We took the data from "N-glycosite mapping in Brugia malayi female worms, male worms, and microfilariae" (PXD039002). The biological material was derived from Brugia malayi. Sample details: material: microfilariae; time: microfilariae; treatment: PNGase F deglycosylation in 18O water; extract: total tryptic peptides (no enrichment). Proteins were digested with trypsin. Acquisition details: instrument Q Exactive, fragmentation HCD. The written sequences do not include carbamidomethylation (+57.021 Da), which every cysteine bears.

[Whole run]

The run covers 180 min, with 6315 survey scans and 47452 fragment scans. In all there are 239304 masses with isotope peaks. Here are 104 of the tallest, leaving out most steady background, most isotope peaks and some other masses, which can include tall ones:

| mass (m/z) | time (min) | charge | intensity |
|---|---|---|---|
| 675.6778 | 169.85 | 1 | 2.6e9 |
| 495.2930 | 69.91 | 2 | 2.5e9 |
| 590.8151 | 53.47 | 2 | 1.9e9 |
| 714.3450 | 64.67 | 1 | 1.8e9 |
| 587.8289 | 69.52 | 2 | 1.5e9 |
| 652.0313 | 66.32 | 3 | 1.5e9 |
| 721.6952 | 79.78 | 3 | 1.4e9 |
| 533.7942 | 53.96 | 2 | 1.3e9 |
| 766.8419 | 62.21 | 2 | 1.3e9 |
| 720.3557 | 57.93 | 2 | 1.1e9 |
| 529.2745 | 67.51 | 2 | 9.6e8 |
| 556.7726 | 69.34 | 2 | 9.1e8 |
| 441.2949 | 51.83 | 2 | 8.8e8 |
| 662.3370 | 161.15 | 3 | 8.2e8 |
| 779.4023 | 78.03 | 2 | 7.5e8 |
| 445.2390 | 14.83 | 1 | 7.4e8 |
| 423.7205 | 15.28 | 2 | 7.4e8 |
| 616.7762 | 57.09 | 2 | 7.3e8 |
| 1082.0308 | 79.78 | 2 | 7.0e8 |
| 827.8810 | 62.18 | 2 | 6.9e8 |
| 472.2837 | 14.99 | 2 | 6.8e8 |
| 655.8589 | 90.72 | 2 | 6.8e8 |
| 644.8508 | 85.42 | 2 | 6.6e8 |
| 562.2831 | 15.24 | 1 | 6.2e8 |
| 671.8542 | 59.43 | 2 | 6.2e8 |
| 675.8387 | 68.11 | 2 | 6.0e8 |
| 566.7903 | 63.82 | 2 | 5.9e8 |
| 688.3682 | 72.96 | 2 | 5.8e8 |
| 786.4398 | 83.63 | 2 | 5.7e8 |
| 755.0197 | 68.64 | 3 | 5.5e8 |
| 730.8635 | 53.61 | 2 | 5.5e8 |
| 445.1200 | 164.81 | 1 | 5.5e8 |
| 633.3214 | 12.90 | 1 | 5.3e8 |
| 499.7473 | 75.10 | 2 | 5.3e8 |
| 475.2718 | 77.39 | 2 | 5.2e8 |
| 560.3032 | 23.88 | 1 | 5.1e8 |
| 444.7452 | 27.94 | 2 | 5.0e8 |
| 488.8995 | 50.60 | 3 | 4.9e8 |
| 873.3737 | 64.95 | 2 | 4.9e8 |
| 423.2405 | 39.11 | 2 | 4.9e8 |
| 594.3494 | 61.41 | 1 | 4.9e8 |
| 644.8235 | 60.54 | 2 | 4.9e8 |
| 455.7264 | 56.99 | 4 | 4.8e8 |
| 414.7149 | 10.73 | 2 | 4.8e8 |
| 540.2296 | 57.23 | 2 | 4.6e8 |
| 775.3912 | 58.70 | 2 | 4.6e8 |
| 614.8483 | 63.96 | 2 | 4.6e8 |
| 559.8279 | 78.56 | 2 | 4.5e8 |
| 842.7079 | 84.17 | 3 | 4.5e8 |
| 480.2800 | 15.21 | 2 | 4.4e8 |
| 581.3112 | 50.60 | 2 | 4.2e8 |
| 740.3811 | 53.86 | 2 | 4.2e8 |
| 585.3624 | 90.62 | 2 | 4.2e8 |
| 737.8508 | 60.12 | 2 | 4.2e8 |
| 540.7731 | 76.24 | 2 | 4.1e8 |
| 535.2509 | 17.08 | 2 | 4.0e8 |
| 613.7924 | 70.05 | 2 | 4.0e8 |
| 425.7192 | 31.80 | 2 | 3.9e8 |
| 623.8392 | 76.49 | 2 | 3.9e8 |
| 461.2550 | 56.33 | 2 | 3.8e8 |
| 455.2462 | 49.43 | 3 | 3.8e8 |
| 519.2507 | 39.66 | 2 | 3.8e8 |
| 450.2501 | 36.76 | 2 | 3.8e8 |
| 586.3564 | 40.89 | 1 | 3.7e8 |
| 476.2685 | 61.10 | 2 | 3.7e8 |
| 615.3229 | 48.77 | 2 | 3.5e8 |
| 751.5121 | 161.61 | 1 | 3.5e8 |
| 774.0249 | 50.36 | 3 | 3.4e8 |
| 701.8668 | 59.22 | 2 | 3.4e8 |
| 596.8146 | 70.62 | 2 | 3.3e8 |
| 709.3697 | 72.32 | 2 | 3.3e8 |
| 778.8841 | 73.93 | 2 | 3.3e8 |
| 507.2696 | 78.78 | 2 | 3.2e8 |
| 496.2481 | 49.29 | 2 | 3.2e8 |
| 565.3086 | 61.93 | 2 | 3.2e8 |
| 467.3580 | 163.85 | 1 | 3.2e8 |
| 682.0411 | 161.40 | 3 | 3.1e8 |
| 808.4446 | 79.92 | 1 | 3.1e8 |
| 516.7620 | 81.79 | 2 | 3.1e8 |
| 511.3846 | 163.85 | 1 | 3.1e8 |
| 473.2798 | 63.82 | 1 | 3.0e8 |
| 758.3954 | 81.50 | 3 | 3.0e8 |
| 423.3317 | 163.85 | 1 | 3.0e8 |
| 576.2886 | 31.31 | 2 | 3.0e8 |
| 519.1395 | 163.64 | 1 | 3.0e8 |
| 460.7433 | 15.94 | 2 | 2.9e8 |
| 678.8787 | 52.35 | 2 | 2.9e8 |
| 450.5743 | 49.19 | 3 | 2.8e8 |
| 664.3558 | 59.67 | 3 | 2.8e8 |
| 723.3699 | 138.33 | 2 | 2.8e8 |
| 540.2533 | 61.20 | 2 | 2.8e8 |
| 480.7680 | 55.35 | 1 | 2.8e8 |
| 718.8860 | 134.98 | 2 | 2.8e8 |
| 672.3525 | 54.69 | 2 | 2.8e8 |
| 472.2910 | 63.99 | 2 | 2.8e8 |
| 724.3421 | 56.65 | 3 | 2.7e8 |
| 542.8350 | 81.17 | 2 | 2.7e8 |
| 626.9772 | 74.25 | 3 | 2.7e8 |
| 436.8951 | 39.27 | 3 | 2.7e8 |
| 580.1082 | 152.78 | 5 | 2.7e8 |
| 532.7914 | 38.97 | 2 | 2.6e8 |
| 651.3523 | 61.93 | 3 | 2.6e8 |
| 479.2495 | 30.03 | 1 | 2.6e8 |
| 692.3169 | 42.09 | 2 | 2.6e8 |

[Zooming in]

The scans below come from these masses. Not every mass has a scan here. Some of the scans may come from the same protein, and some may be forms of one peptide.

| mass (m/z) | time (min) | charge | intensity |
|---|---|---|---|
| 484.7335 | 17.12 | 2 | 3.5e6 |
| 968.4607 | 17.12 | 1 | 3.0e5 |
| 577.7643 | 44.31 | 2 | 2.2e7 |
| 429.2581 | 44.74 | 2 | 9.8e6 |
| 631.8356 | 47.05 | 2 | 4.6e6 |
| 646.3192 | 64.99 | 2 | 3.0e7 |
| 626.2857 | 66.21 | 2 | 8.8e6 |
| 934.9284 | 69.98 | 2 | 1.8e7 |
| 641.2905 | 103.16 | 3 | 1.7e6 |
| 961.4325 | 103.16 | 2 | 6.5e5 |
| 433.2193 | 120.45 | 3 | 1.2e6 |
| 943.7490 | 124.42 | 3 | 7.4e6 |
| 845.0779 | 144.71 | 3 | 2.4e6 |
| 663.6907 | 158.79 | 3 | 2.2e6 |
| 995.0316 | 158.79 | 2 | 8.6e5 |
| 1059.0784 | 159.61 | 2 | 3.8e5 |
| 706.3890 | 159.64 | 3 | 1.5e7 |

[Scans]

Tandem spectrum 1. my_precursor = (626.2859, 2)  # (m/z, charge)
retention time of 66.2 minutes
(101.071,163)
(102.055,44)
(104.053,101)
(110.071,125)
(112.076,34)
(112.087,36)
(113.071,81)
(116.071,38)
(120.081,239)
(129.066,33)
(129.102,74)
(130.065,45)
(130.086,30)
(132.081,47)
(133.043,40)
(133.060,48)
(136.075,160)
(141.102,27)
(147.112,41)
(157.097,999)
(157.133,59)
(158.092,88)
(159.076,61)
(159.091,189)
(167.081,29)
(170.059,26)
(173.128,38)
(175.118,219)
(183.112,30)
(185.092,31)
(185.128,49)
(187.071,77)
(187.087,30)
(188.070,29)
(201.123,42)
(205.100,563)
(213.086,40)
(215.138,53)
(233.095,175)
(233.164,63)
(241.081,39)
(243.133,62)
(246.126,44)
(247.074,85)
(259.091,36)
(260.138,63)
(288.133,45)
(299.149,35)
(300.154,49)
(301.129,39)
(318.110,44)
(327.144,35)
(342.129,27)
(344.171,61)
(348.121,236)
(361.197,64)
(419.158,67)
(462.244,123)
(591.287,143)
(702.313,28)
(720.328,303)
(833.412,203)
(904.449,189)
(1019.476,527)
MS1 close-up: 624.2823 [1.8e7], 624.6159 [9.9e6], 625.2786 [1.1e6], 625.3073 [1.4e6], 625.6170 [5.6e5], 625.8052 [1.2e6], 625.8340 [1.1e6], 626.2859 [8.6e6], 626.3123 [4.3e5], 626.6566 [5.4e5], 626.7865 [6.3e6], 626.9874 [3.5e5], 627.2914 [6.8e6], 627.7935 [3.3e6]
Assigned peaks:
102.055,imm E
104.053,imm M
112.087,imm R-NH3
157.133,AL-CO internal
158.092,y1-NH3
159.076,DA-CO internal
159.091,imm W
175.118,y1
185.128,AL internal
187.071,DA internal
205.100,a2
215.138,LE-CO internal
233.095,b2
241.081,EE-H2O internal
243.133,LE internal
247.074,MD internal
259.091,EE internal
260.138,TW-CO internal
288.133,TW internal
300.154,DAL internal
318.110,MDA internal
344.171,y2-NH3
348.121,b3
361.197,y2
419.158,b4
462.244,y3
591.287,y4
702.313,y5-H2O
720.328,y5
833.412,y6
904.449,y7
1019.476,y8
Call: TMDALEETWR
Reliability: very high, 99%
Lower-ranked matches: n/a
Protein: BMA-SPC-1 (Bma-spc-1, A0A0H5S2L4)

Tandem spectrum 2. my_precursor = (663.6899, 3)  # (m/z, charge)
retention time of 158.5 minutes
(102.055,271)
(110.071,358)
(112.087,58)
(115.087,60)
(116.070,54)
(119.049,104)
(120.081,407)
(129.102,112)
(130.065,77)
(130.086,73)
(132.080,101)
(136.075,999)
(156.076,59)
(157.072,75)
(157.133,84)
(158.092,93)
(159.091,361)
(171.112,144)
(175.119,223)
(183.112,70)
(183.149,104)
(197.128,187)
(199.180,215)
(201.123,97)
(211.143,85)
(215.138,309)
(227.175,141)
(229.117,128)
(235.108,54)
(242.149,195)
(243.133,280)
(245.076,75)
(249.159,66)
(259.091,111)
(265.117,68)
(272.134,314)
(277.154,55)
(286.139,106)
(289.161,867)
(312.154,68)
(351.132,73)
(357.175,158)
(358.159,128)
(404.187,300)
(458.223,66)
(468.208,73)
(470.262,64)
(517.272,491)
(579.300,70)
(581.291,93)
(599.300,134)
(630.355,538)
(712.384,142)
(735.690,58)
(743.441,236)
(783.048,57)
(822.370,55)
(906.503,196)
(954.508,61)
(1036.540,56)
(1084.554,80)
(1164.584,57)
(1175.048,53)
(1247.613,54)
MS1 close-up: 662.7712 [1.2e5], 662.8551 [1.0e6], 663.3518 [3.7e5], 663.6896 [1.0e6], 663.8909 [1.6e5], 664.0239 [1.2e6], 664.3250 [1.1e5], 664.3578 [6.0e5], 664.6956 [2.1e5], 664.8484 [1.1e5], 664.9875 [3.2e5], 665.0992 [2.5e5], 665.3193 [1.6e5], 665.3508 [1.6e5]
Assigned peaks:
102.055,imm E
112.087,imm R-NH3
136.075,imm Y
158.092,y1-NH3
171.112,LG internal
175.119,y1
199.180,LL-CO internal
201.123,DL-CO internal
215.138,a2
227.175,LL internal
229.117,DL internal
242.149,LGA internal
243.133,b2
245.076,ED internal
249.159,YL-CO internal
259.091,EE internal
272.134,y2-NH3
277.154,YL internal
286.139,DLG internal
289.161,y2
357.175,DLGA internal
358.159,b3
404.187,y3
517.272,y4
581.291,b6-H2O
599.300,b6
630.355,y5
712.384,b7
743.441,y6
906.503,y7
954.508,b9
1164.584,y9
Call: IEDLGALLEEYLILDNR
Reliability: very high, 99%
Lower-ranked matches: n/a
Protein: BMA-SPC-1 (Bma-spc-1, A0A0H5S2L4)

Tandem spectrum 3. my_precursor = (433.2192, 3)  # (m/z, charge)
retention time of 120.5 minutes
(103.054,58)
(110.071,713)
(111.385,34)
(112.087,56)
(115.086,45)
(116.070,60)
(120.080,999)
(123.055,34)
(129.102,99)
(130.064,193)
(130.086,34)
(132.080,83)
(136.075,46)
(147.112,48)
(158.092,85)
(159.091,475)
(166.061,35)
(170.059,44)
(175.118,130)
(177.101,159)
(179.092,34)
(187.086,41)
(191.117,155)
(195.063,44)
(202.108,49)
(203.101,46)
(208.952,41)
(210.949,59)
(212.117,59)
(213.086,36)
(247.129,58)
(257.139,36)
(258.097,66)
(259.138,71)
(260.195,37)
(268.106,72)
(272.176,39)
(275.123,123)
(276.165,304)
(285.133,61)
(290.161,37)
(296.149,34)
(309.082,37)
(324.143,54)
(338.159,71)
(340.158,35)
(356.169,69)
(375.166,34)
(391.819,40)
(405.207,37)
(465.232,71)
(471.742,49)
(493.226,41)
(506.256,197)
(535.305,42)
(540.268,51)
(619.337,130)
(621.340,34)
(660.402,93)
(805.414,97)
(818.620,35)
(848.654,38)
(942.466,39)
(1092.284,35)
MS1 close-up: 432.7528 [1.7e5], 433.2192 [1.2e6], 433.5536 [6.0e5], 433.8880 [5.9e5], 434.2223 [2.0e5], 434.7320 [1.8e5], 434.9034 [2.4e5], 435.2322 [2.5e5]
Assigned peaks:
110.071,imm H
112.087,imm R-NH3
120.080,imm F
158.092,y1-NH3
159.091,imm W
175.118,y1
191.117,a2
247.129,HH-CO internal
257.139,FH-CO internal
259.138,y2-NH3
275.123,HH internal
276.165,y2
285.133,FH internal
296.149,HW-CO internal
324.143,HW internal
338.159,b3-H2O
340.158,b5++
356.169,b3
405.207,y3
465.232,a4
471.742,y7++
493.226,b4
506.256,y4
540.268,y8++
619.337,y5
805.414,y6
942.466,y7
Call: AFHHWLTETR
Reliability: very high, 99%
Lower-ranked matches: n/a
Protein: BMA-SPC-1 (Bma-spc-1, A0A0H5S2L4)

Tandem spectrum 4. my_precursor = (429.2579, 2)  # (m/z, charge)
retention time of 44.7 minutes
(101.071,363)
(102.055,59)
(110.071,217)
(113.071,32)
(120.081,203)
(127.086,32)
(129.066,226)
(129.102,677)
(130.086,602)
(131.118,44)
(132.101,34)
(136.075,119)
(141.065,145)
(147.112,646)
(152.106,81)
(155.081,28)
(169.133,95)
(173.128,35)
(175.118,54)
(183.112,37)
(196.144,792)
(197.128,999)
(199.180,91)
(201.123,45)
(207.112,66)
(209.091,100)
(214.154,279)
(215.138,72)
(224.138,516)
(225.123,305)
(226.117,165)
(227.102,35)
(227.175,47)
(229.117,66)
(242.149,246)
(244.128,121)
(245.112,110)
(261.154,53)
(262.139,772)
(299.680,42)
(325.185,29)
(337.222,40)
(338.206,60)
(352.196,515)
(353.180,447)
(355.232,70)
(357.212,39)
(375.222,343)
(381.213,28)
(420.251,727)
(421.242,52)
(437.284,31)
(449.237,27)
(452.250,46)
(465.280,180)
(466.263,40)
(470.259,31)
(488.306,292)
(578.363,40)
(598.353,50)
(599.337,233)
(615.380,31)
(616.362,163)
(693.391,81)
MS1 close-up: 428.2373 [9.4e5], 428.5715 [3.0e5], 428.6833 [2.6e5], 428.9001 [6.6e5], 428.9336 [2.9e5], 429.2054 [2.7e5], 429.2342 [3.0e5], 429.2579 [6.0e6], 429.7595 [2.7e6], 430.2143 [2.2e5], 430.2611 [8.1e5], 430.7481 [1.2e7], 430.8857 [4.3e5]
Assigned peaks:
101.071,a1
129.102,y1-H2O
130.086,y1-NH3
147.112,y1
199.180,LL-CO internal
201.123,LD-CO internal
214.154,a2
224.138,b2-H2O
225.123,b2-NH3
227.175,LL internal
229.117,LD internal
242.149,b2
244.128,y2-H2O
245.112,y2-NH3
262.139,y2
299.680,y5-H2O++
352.196,b3-H2O
353.180,b3-NH3
355.232,LQL internal
357.212,y3-H2O
375.222,y3
420.251,precursor-H2O++
465.280,b4-H2O
466.263,b4-NH3
470.259,QLLD internal
488.306,y4
578.363,b5-H2O
598.353,y5-H2O
599.337,y5-NH3
616.362,y5
693.391,b6-H2O
Call: QLQLLDK
Reliability: very high, 99%
Lower-ranked matches: n/a
Protein: BMA-SPC-1 (Bma-spc-1, A0A0H5S2L4)

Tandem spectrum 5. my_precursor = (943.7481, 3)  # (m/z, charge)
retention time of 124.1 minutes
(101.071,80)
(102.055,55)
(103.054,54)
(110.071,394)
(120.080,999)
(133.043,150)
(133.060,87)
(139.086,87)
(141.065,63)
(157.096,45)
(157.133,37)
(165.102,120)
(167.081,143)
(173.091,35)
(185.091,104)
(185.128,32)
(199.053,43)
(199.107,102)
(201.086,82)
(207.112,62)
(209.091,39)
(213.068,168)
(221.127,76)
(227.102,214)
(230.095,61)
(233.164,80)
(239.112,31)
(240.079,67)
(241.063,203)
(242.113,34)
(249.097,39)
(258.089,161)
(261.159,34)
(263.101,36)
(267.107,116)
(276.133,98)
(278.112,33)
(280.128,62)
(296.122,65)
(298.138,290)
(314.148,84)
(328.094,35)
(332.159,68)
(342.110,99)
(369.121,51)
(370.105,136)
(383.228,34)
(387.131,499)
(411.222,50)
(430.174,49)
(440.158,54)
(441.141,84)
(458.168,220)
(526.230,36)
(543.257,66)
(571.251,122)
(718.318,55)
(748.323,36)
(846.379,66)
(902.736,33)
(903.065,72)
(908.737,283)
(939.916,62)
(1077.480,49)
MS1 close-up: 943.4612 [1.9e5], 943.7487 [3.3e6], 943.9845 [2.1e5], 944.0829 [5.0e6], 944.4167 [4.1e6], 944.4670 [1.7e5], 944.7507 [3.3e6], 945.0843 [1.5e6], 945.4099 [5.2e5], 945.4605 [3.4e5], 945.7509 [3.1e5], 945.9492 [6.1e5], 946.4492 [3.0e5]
Assigned peaks: no assignments
Call: none found

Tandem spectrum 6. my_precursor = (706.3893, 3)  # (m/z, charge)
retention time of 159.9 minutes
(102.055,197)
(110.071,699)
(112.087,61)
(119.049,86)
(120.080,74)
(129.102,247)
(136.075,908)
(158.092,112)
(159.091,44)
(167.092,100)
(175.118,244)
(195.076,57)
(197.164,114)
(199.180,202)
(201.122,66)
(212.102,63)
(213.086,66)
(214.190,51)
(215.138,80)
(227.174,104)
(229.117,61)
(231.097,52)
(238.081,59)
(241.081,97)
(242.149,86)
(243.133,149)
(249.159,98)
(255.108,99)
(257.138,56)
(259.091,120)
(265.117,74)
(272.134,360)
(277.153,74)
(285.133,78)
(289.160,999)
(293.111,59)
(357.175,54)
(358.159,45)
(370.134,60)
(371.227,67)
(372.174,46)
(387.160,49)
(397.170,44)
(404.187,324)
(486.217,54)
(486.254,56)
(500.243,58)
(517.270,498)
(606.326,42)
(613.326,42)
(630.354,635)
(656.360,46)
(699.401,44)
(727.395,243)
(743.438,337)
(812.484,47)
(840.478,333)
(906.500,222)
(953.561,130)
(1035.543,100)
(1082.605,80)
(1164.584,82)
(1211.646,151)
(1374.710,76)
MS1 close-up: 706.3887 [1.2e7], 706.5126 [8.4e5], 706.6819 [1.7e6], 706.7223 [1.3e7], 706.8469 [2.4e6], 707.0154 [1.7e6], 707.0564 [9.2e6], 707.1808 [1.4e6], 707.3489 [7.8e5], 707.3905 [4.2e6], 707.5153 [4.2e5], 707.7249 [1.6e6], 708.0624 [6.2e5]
Relative to scan 2, this peptide measures about 128.10 Da heavier. Shared peaks include scan 2's y1, y2, y3, y4, y5, y6, y7 and y9. Moved by the same mass: scan 2's b2 to 371.227 (b3 here), b3 to 486.254 (b4 here), b6 to 727.395 (b7 here), b7 to 840.478 (b8 here), b9 to 1082.605 (b10 here).
Assigned peaks:
102.055,imm E
112.087,imm R-NH3
136.075,imm Y
158.092,y1-NH3
175.118,y1
199.180,LL-CO internal
201.122,DL-CO internal
214.190,a2
215.138,IE-CO internal
227.174,LL internal
229.117,DL internal
231.097,EE-CO internal
241.081,EE-H2O internal
242.149,LGA internal
243.133,IE internal
249.159,YL-CO internal
259.091,EE internal
265.117,EY-CO internal
272.134,y2-NH3
277.153,YL internal
289.160,y2
293.111,EY internal
357.175,DLGA internal
358.159,IED internal
371.227,b3
372.174,LEE internal
387.160,y3-NH3
404.187,y3
486.254,b4
500.243,y4-NH3
517.270,y4
606.326,b11++
613.326,y5-NH3
630.354,y5
656.360,b6
699.401,a7
727.395,b7
743.438,y6
812.484,a8
840.478,b8
906.500,y7
953.561,b9
1035.543,y8
1082.605,b10
1164.584,y9
1211.646,b11
1374.710,b12
Call: KIEDLGALLEEYLILDNR
Reliability: very high, 99%
Lower-ranked matches: n/a
Protein: BMA-SPC-1 (Bma-spc-1, A0A0H5S2L4)

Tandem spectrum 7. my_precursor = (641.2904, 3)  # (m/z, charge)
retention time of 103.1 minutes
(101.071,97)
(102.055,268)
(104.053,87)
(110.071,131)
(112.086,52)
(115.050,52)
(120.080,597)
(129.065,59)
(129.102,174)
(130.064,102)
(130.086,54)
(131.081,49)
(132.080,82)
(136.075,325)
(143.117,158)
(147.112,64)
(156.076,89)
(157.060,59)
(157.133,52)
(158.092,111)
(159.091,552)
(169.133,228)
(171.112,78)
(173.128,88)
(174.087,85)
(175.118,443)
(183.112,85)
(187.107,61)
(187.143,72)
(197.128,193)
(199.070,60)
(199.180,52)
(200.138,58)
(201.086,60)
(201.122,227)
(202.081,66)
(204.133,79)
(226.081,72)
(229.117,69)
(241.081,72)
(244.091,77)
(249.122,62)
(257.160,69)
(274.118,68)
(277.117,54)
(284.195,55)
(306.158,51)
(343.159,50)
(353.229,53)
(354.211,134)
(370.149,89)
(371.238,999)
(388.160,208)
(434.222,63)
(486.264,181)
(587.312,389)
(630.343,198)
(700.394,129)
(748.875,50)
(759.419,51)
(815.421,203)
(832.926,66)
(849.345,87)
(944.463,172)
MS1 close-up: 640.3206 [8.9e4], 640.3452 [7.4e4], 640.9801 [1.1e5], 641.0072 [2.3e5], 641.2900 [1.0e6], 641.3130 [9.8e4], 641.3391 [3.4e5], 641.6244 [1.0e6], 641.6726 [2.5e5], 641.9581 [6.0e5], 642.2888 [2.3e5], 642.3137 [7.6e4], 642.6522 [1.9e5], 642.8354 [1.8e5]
Assigned peaks:
102.055,imm E
112.086,imm R-NH3
120.080,imm F
158.092,y1-NH3
159.091,imm W
169.133,PV-CO internal
174.087,a2
175.118,y1
197.128,PV internal
201.086,AE internal
201.122,DL-CO internal
202.081,b2
226.081,EN-H2O internal
229.117,DL internal
244.091,EN internal
249.122,FE-CO internal
257.160,y2-NH3
274.118,SW internal
277.117,FE internal
353.229,y3-H2O
354.211,y3-NH3
370.149,b3-H2O
371.238,y3
388.160,b3
486.264,y4
587.312,y5
700.394,y6
815.421,y7
849.345,b7
944.463,y8
Call: NSWFENAEEDLTDPVR
Reliability: very high, 99%
Lower-ranked matches: n/a
Protein: BMA-SPC-1 (Bma-spc-1, A0A0H5S2L4)

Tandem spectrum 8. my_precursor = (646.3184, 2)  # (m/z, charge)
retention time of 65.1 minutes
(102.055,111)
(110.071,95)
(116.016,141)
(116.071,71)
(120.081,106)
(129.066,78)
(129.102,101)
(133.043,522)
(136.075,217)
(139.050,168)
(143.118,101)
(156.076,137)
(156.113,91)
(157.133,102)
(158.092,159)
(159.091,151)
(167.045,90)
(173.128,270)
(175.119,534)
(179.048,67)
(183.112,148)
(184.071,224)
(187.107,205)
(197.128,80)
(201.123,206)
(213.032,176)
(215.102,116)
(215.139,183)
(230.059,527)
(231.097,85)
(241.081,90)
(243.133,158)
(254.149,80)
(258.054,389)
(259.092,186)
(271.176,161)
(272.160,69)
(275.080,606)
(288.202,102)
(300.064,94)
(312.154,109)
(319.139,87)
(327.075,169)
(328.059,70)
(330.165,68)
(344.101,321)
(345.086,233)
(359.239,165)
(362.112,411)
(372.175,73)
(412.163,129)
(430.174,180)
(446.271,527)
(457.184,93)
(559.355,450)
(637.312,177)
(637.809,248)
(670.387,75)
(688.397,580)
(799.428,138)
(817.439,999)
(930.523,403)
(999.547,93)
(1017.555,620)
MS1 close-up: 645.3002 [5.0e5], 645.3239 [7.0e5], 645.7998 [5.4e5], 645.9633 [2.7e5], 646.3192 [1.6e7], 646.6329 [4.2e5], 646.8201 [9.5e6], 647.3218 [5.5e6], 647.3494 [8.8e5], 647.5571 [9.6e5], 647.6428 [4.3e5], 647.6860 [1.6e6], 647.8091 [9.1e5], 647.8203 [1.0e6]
Assigned peaks:
102.055,imm E
133.043,a1
158.092,y1-NH3
173.128,SL-CO internal
175.119,y1
183.112,SL-H2O internal
201.123,SL internal
215.139,LE-CO internal
231.097,EE-CO internal
241.081,EE-H2O internal
243.133,LE internal
254.149,ISA-H2O internal
258.054,b2-NH3
259.092,EE internal
271.176,y2-NH3
272.160,ISA internal
275.080,b2
288.202,y2
312.154,SLE-H2O internal
330.165,SLE internal
344.101,b3-H2O
345.086,b3-NH3
359.239,y3
362.112,b3
372.175,LEE internal
446.271,y4
457.184,b4-H2O
559.355,y5
637.312,precursor-H2O++
637.809,precursor-NH3++
670.387,y6-H2O
688.397,y6
799.428,y7-H2O
817.439,y7
930.523,y8
999.547,y9-H2O
1017.555,y9
Call: CNSLEEISALR
Reliability: very high, 99%
Lower-ranked matches: n/a
Protein: BMA-SPC-1 (Bma-spc-1, A0A0H5S2L4)

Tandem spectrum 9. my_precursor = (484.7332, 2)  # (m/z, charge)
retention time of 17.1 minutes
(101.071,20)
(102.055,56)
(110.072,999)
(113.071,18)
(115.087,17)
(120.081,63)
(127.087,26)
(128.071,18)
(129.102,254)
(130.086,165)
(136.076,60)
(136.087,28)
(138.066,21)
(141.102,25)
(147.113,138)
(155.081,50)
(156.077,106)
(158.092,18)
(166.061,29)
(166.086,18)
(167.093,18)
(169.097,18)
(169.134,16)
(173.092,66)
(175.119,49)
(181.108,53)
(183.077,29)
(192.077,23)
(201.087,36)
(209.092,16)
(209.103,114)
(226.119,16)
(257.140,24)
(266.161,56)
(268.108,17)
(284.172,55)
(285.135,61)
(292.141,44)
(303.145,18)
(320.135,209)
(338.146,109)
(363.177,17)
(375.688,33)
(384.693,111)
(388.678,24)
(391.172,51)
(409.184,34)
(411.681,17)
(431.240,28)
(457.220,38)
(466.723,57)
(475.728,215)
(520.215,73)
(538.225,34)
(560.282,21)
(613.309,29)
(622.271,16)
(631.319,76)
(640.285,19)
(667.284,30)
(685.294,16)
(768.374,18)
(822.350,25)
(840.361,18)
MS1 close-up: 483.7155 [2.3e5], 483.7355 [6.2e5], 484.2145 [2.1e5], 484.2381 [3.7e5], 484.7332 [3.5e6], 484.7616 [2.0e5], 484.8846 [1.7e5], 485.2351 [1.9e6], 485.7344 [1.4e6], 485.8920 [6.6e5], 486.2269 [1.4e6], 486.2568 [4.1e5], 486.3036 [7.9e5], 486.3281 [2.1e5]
Assigned peaks:
102.055,a1
110.072,imm H
120.081,imm F
129.102,y1-H2O
130.086,y1-NH3
147.113,y1
173.092,a2
181.108,AH-CO internal
183.077,b2-H2O
201.087,b2
209.103,AH internal
257.140,FH-CO internal
266.161,y2-H2O
284.172,y2
285.135,FH internal
320.135,b3-H2O
338.146,b3
375.688,y6-H2O++
384.693,y6++
391.172,b4-H2O
409.184,b4
411.681,b7++
431.240,y3
475.728,precursor-H2O++
520.215,b5-H2O
538.225,b5
560.282,y4
613.309,y5-H2O
631.319,y5
667.284,b6-H2O
685.294,b6
768.374,y6
822.350,b7
Call: EAHAEFHK
Reliability: very high, 99%
Lower-ranked matches: n/a
Protein: BMA-SPC-1 (Bma-spc-1, A0A0H5S2L4)

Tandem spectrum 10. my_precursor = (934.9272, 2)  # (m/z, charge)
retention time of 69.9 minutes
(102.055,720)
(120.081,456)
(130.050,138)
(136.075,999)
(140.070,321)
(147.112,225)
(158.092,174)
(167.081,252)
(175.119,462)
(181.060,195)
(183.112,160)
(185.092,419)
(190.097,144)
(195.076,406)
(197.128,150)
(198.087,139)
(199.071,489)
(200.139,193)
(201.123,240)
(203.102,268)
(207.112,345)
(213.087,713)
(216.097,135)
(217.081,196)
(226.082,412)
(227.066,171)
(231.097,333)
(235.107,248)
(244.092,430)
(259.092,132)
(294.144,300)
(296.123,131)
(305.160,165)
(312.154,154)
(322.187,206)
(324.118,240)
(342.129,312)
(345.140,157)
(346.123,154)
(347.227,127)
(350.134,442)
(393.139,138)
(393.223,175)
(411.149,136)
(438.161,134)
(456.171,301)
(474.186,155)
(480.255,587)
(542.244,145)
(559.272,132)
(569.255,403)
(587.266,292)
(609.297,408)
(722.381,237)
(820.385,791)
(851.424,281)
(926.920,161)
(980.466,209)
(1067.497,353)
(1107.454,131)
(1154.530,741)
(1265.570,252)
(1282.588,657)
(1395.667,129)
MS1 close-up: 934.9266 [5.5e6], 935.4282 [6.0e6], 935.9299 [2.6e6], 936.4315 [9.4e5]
Assigned peaks:
102.055,a1
120.081,imm F
158.092,y1-NH3
175.119,y1
198.087,QS-H2O internal
199.071,SE-H2O internal
203.102,a2
213.087,b2-H2O
216.097,QS internal
217.081,SE internal
226.082,EN-H2O internal
231.097,b2
244.092,EN internal
259.092,EE internal
305.160,y2-NH3
322.187,y2
342.129,b3-H2O
345.140,TEN internal
346.123,SEE internal
393.223,y3
456.171,b4-H2O
474.186,b4
480.255,y4
559.272,a5
569.255,b5-H2O
587.266,b5
609.297,y5
722.381,y6
851.424,y7
980.466,y8
1067.497,y9
1154.530,y10
1265.570,y11-NH3
1282.588,y11
1395.667,y12
Call: ETENIQSSEEIESAFR
Reliability: very high, 99%
Lower-ranked matches: n/a
Protein: BMA-SPC-1 (Bma-spc-1, A0A0H5S2L4)

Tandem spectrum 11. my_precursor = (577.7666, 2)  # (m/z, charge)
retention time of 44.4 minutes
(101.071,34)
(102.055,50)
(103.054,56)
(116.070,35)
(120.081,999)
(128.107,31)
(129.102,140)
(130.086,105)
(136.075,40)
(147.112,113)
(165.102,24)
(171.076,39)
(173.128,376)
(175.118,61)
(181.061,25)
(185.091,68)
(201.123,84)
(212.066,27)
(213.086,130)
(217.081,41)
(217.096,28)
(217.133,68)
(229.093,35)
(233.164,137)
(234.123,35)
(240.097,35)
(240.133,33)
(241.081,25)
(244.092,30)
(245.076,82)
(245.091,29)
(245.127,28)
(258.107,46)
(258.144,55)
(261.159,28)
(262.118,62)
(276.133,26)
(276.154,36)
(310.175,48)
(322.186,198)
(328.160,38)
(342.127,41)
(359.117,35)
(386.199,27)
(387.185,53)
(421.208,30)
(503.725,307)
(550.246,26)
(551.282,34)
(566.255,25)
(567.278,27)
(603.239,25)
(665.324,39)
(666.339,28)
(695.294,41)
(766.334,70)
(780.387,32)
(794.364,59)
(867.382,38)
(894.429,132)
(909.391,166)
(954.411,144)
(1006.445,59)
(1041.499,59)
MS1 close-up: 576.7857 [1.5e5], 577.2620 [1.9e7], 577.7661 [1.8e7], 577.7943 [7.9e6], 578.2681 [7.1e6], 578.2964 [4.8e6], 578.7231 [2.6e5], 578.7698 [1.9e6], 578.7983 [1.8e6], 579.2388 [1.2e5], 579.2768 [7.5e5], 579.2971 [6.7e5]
Assigned peaks:
102.055,imm E
120.081,imm F
173.128,a2
175.118,y1
201.123,b2
217.081,ED-CO internal
245.076,ED internal
322.186,y2
566.255,y4
695.294,y5
766.334,y6
867.382,y7
954.411,y8
Call: SLSTAEEDFR
Reliability: high, 90%
Lower-ranked matches: n/a
Protein: BMA-SPC-1 (Bma-spc-1, A0A0H5S2L4)
Likely interfering peptide: FPDENFQEK, 2+, precursor 577.26. Ions: y1 147.112, b2 245.127, y2 276.154, y4 551.282, b5 603.239, y5 665.324, y6 794.364, y7 909.391, y8 1006.445

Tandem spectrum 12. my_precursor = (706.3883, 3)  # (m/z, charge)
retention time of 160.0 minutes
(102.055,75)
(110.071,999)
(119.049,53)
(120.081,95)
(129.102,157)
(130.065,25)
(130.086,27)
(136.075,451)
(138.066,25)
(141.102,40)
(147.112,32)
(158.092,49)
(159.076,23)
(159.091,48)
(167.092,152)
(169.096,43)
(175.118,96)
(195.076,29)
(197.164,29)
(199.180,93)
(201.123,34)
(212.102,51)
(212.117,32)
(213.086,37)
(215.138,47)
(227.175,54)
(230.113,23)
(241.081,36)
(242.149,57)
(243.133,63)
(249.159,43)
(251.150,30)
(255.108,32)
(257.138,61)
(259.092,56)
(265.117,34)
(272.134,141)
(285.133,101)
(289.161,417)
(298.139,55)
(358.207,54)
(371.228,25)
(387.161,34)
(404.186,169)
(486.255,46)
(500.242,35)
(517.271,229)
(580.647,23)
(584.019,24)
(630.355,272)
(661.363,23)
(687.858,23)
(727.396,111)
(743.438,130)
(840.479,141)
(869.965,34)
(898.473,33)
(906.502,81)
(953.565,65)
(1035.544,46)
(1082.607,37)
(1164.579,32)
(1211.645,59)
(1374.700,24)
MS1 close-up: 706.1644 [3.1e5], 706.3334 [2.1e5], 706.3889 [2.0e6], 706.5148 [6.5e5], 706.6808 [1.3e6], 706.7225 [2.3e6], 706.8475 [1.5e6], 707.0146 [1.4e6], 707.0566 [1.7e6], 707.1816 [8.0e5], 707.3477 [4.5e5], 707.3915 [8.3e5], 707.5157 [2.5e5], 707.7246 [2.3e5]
Same precursor as scan 6 and at about the same time. Shared peaks include scan 6's y2, y3, y4, y5, y6, y7, y8 and y9.
Assigned peaks:
102.055,imm E
136.075,imm Y
158.092,y1-NH3
175.118,y1
199.180,LL-CO internal
215.138,IE-CO internal
227.175,LL internal
241.081,EE-H2O internal
242.149,LGA internal
243.133,IE internal
259.092,EE internal
272.134,y2-NH3
289.161,y2
371.228,b3
387.161,y3-NH3
404.186,y3
486.255,b4
500.242,y4-NH3
517.271,y4
630.355,y5
687.858,b12++
727.396,b7
743.438,y6
840.479,b8
906.502,y7
953.565,b9
1035.544,y8
1082.607,b10
1164.579,y9
1211.645,b11
1374.700,b12
Call: KIEDLGALLEEYLILDNR
Reliability: very high, 99%
Lower-ranked matches: n/a
Protein: BMA-SPC-1 (Bma-spc-1, A0A0H5S2L4)

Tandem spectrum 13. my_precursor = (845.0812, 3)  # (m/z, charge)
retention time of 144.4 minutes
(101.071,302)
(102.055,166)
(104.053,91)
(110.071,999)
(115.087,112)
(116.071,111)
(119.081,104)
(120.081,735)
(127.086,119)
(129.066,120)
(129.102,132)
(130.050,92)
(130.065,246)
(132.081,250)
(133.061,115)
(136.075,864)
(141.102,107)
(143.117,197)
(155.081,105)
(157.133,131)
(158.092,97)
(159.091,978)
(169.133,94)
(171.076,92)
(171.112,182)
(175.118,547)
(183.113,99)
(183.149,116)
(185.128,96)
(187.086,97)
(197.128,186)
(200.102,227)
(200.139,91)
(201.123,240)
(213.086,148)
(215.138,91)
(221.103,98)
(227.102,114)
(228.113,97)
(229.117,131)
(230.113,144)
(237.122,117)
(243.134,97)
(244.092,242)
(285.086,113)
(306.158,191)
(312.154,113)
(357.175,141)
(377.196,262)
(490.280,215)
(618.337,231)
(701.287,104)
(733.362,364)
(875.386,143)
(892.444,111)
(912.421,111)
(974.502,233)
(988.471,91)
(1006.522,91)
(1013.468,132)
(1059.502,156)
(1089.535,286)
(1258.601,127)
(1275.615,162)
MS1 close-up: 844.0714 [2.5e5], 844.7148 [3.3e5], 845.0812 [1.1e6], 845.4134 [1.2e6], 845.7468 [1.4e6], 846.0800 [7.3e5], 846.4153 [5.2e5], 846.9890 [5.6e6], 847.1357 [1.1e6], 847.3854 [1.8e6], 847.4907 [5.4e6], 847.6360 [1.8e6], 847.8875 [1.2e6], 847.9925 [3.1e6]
Assigned peaks:
101.071,imm Q
102.055,imm E
104.053,imm M
110.071,imm H
136.075,imm Y
143.117,GL-CO internal
157.133,LA-CO internal
158.092,y1-NH3
159.091,imm W
171.112,GL internal
175.118,y1
183.113,TV-H2O internal
185.128,LA internal
200.102,AQ internal
201.123,TV internal
229.117,LD internal
237.122,a2
244.092,DQ internal
306.158,y2
357.175,DQL internal
377.196,y3
490.280,y4
618.337,y5
701.287,b6-H2O
733.362,y6
875.386,b8
974.502,y8
988.471,b9
1013.468,b18-H2O++
1059.502,b10
1089.535,y9
1258.601,b12
1275.615,y10
Call: YTEHSTVGLAQAWDQLDQLAMR
Reliability: high, 90%
Lower-ranked matches: n/a
Protein: BMA-SPC-1 (Bma-spc-1, A0A0H5S2L4)

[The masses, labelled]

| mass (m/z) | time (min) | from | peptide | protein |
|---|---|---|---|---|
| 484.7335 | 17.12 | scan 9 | EAHAEFHK | Bma-spc-1 |
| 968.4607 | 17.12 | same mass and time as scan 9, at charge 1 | EAHAEFHK | Bma-spc-1 |
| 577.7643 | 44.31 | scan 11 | SLSTAEEDFR | Bma-spc-1 |
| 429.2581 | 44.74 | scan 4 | QLQLLDK | Bma-spc-1 |
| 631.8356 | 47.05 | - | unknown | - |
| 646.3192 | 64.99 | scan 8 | CNSLEEISALR | Bma-spc-1 |
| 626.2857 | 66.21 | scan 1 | TMDALEETWR | Bma-spc-1 |
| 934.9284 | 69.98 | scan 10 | ETENIQSSEEIESAFR | Bma-spc-1 |
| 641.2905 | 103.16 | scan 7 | NSWFENAEEDLTDPVR | Bma-spc-1 |
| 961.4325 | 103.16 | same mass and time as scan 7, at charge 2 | NSWFENAEEDLTDPVR | Bma-spc-1 |
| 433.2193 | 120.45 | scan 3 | AFHHWLTETR | Bma-spc-1 |
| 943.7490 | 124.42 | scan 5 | unknown | - |
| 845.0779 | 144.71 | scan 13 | YTEHSTVGLAQAWDQLDQLAMR | Bma-spc-1 |
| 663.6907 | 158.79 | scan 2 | IEDLGALLEEYLILDNR | Bma-spc-1 |
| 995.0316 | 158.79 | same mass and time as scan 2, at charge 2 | IEDLGALLEEYLILDNR | Bma-spc-1 |
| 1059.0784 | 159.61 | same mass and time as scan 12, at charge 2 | KIEDLGALLEEYLILDNR | Bma-spc-1 |
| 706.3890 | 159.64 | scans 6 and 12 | KIEDLGALLEEYLILDNR | Bma-spc-1 |

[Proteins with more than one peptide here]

- Scans 1, 2, 3, 4, 6, 7, 8, 9, 10, 11, 12 and 13: 11 peptides of BMA-SPC-1 (Bma-spc-1, A0A0H5S2L4). These scans cover residues 2061-2112, 2128-2137, 2173-2182, 2215-2254 and 2350-2365 of its 2424 residues.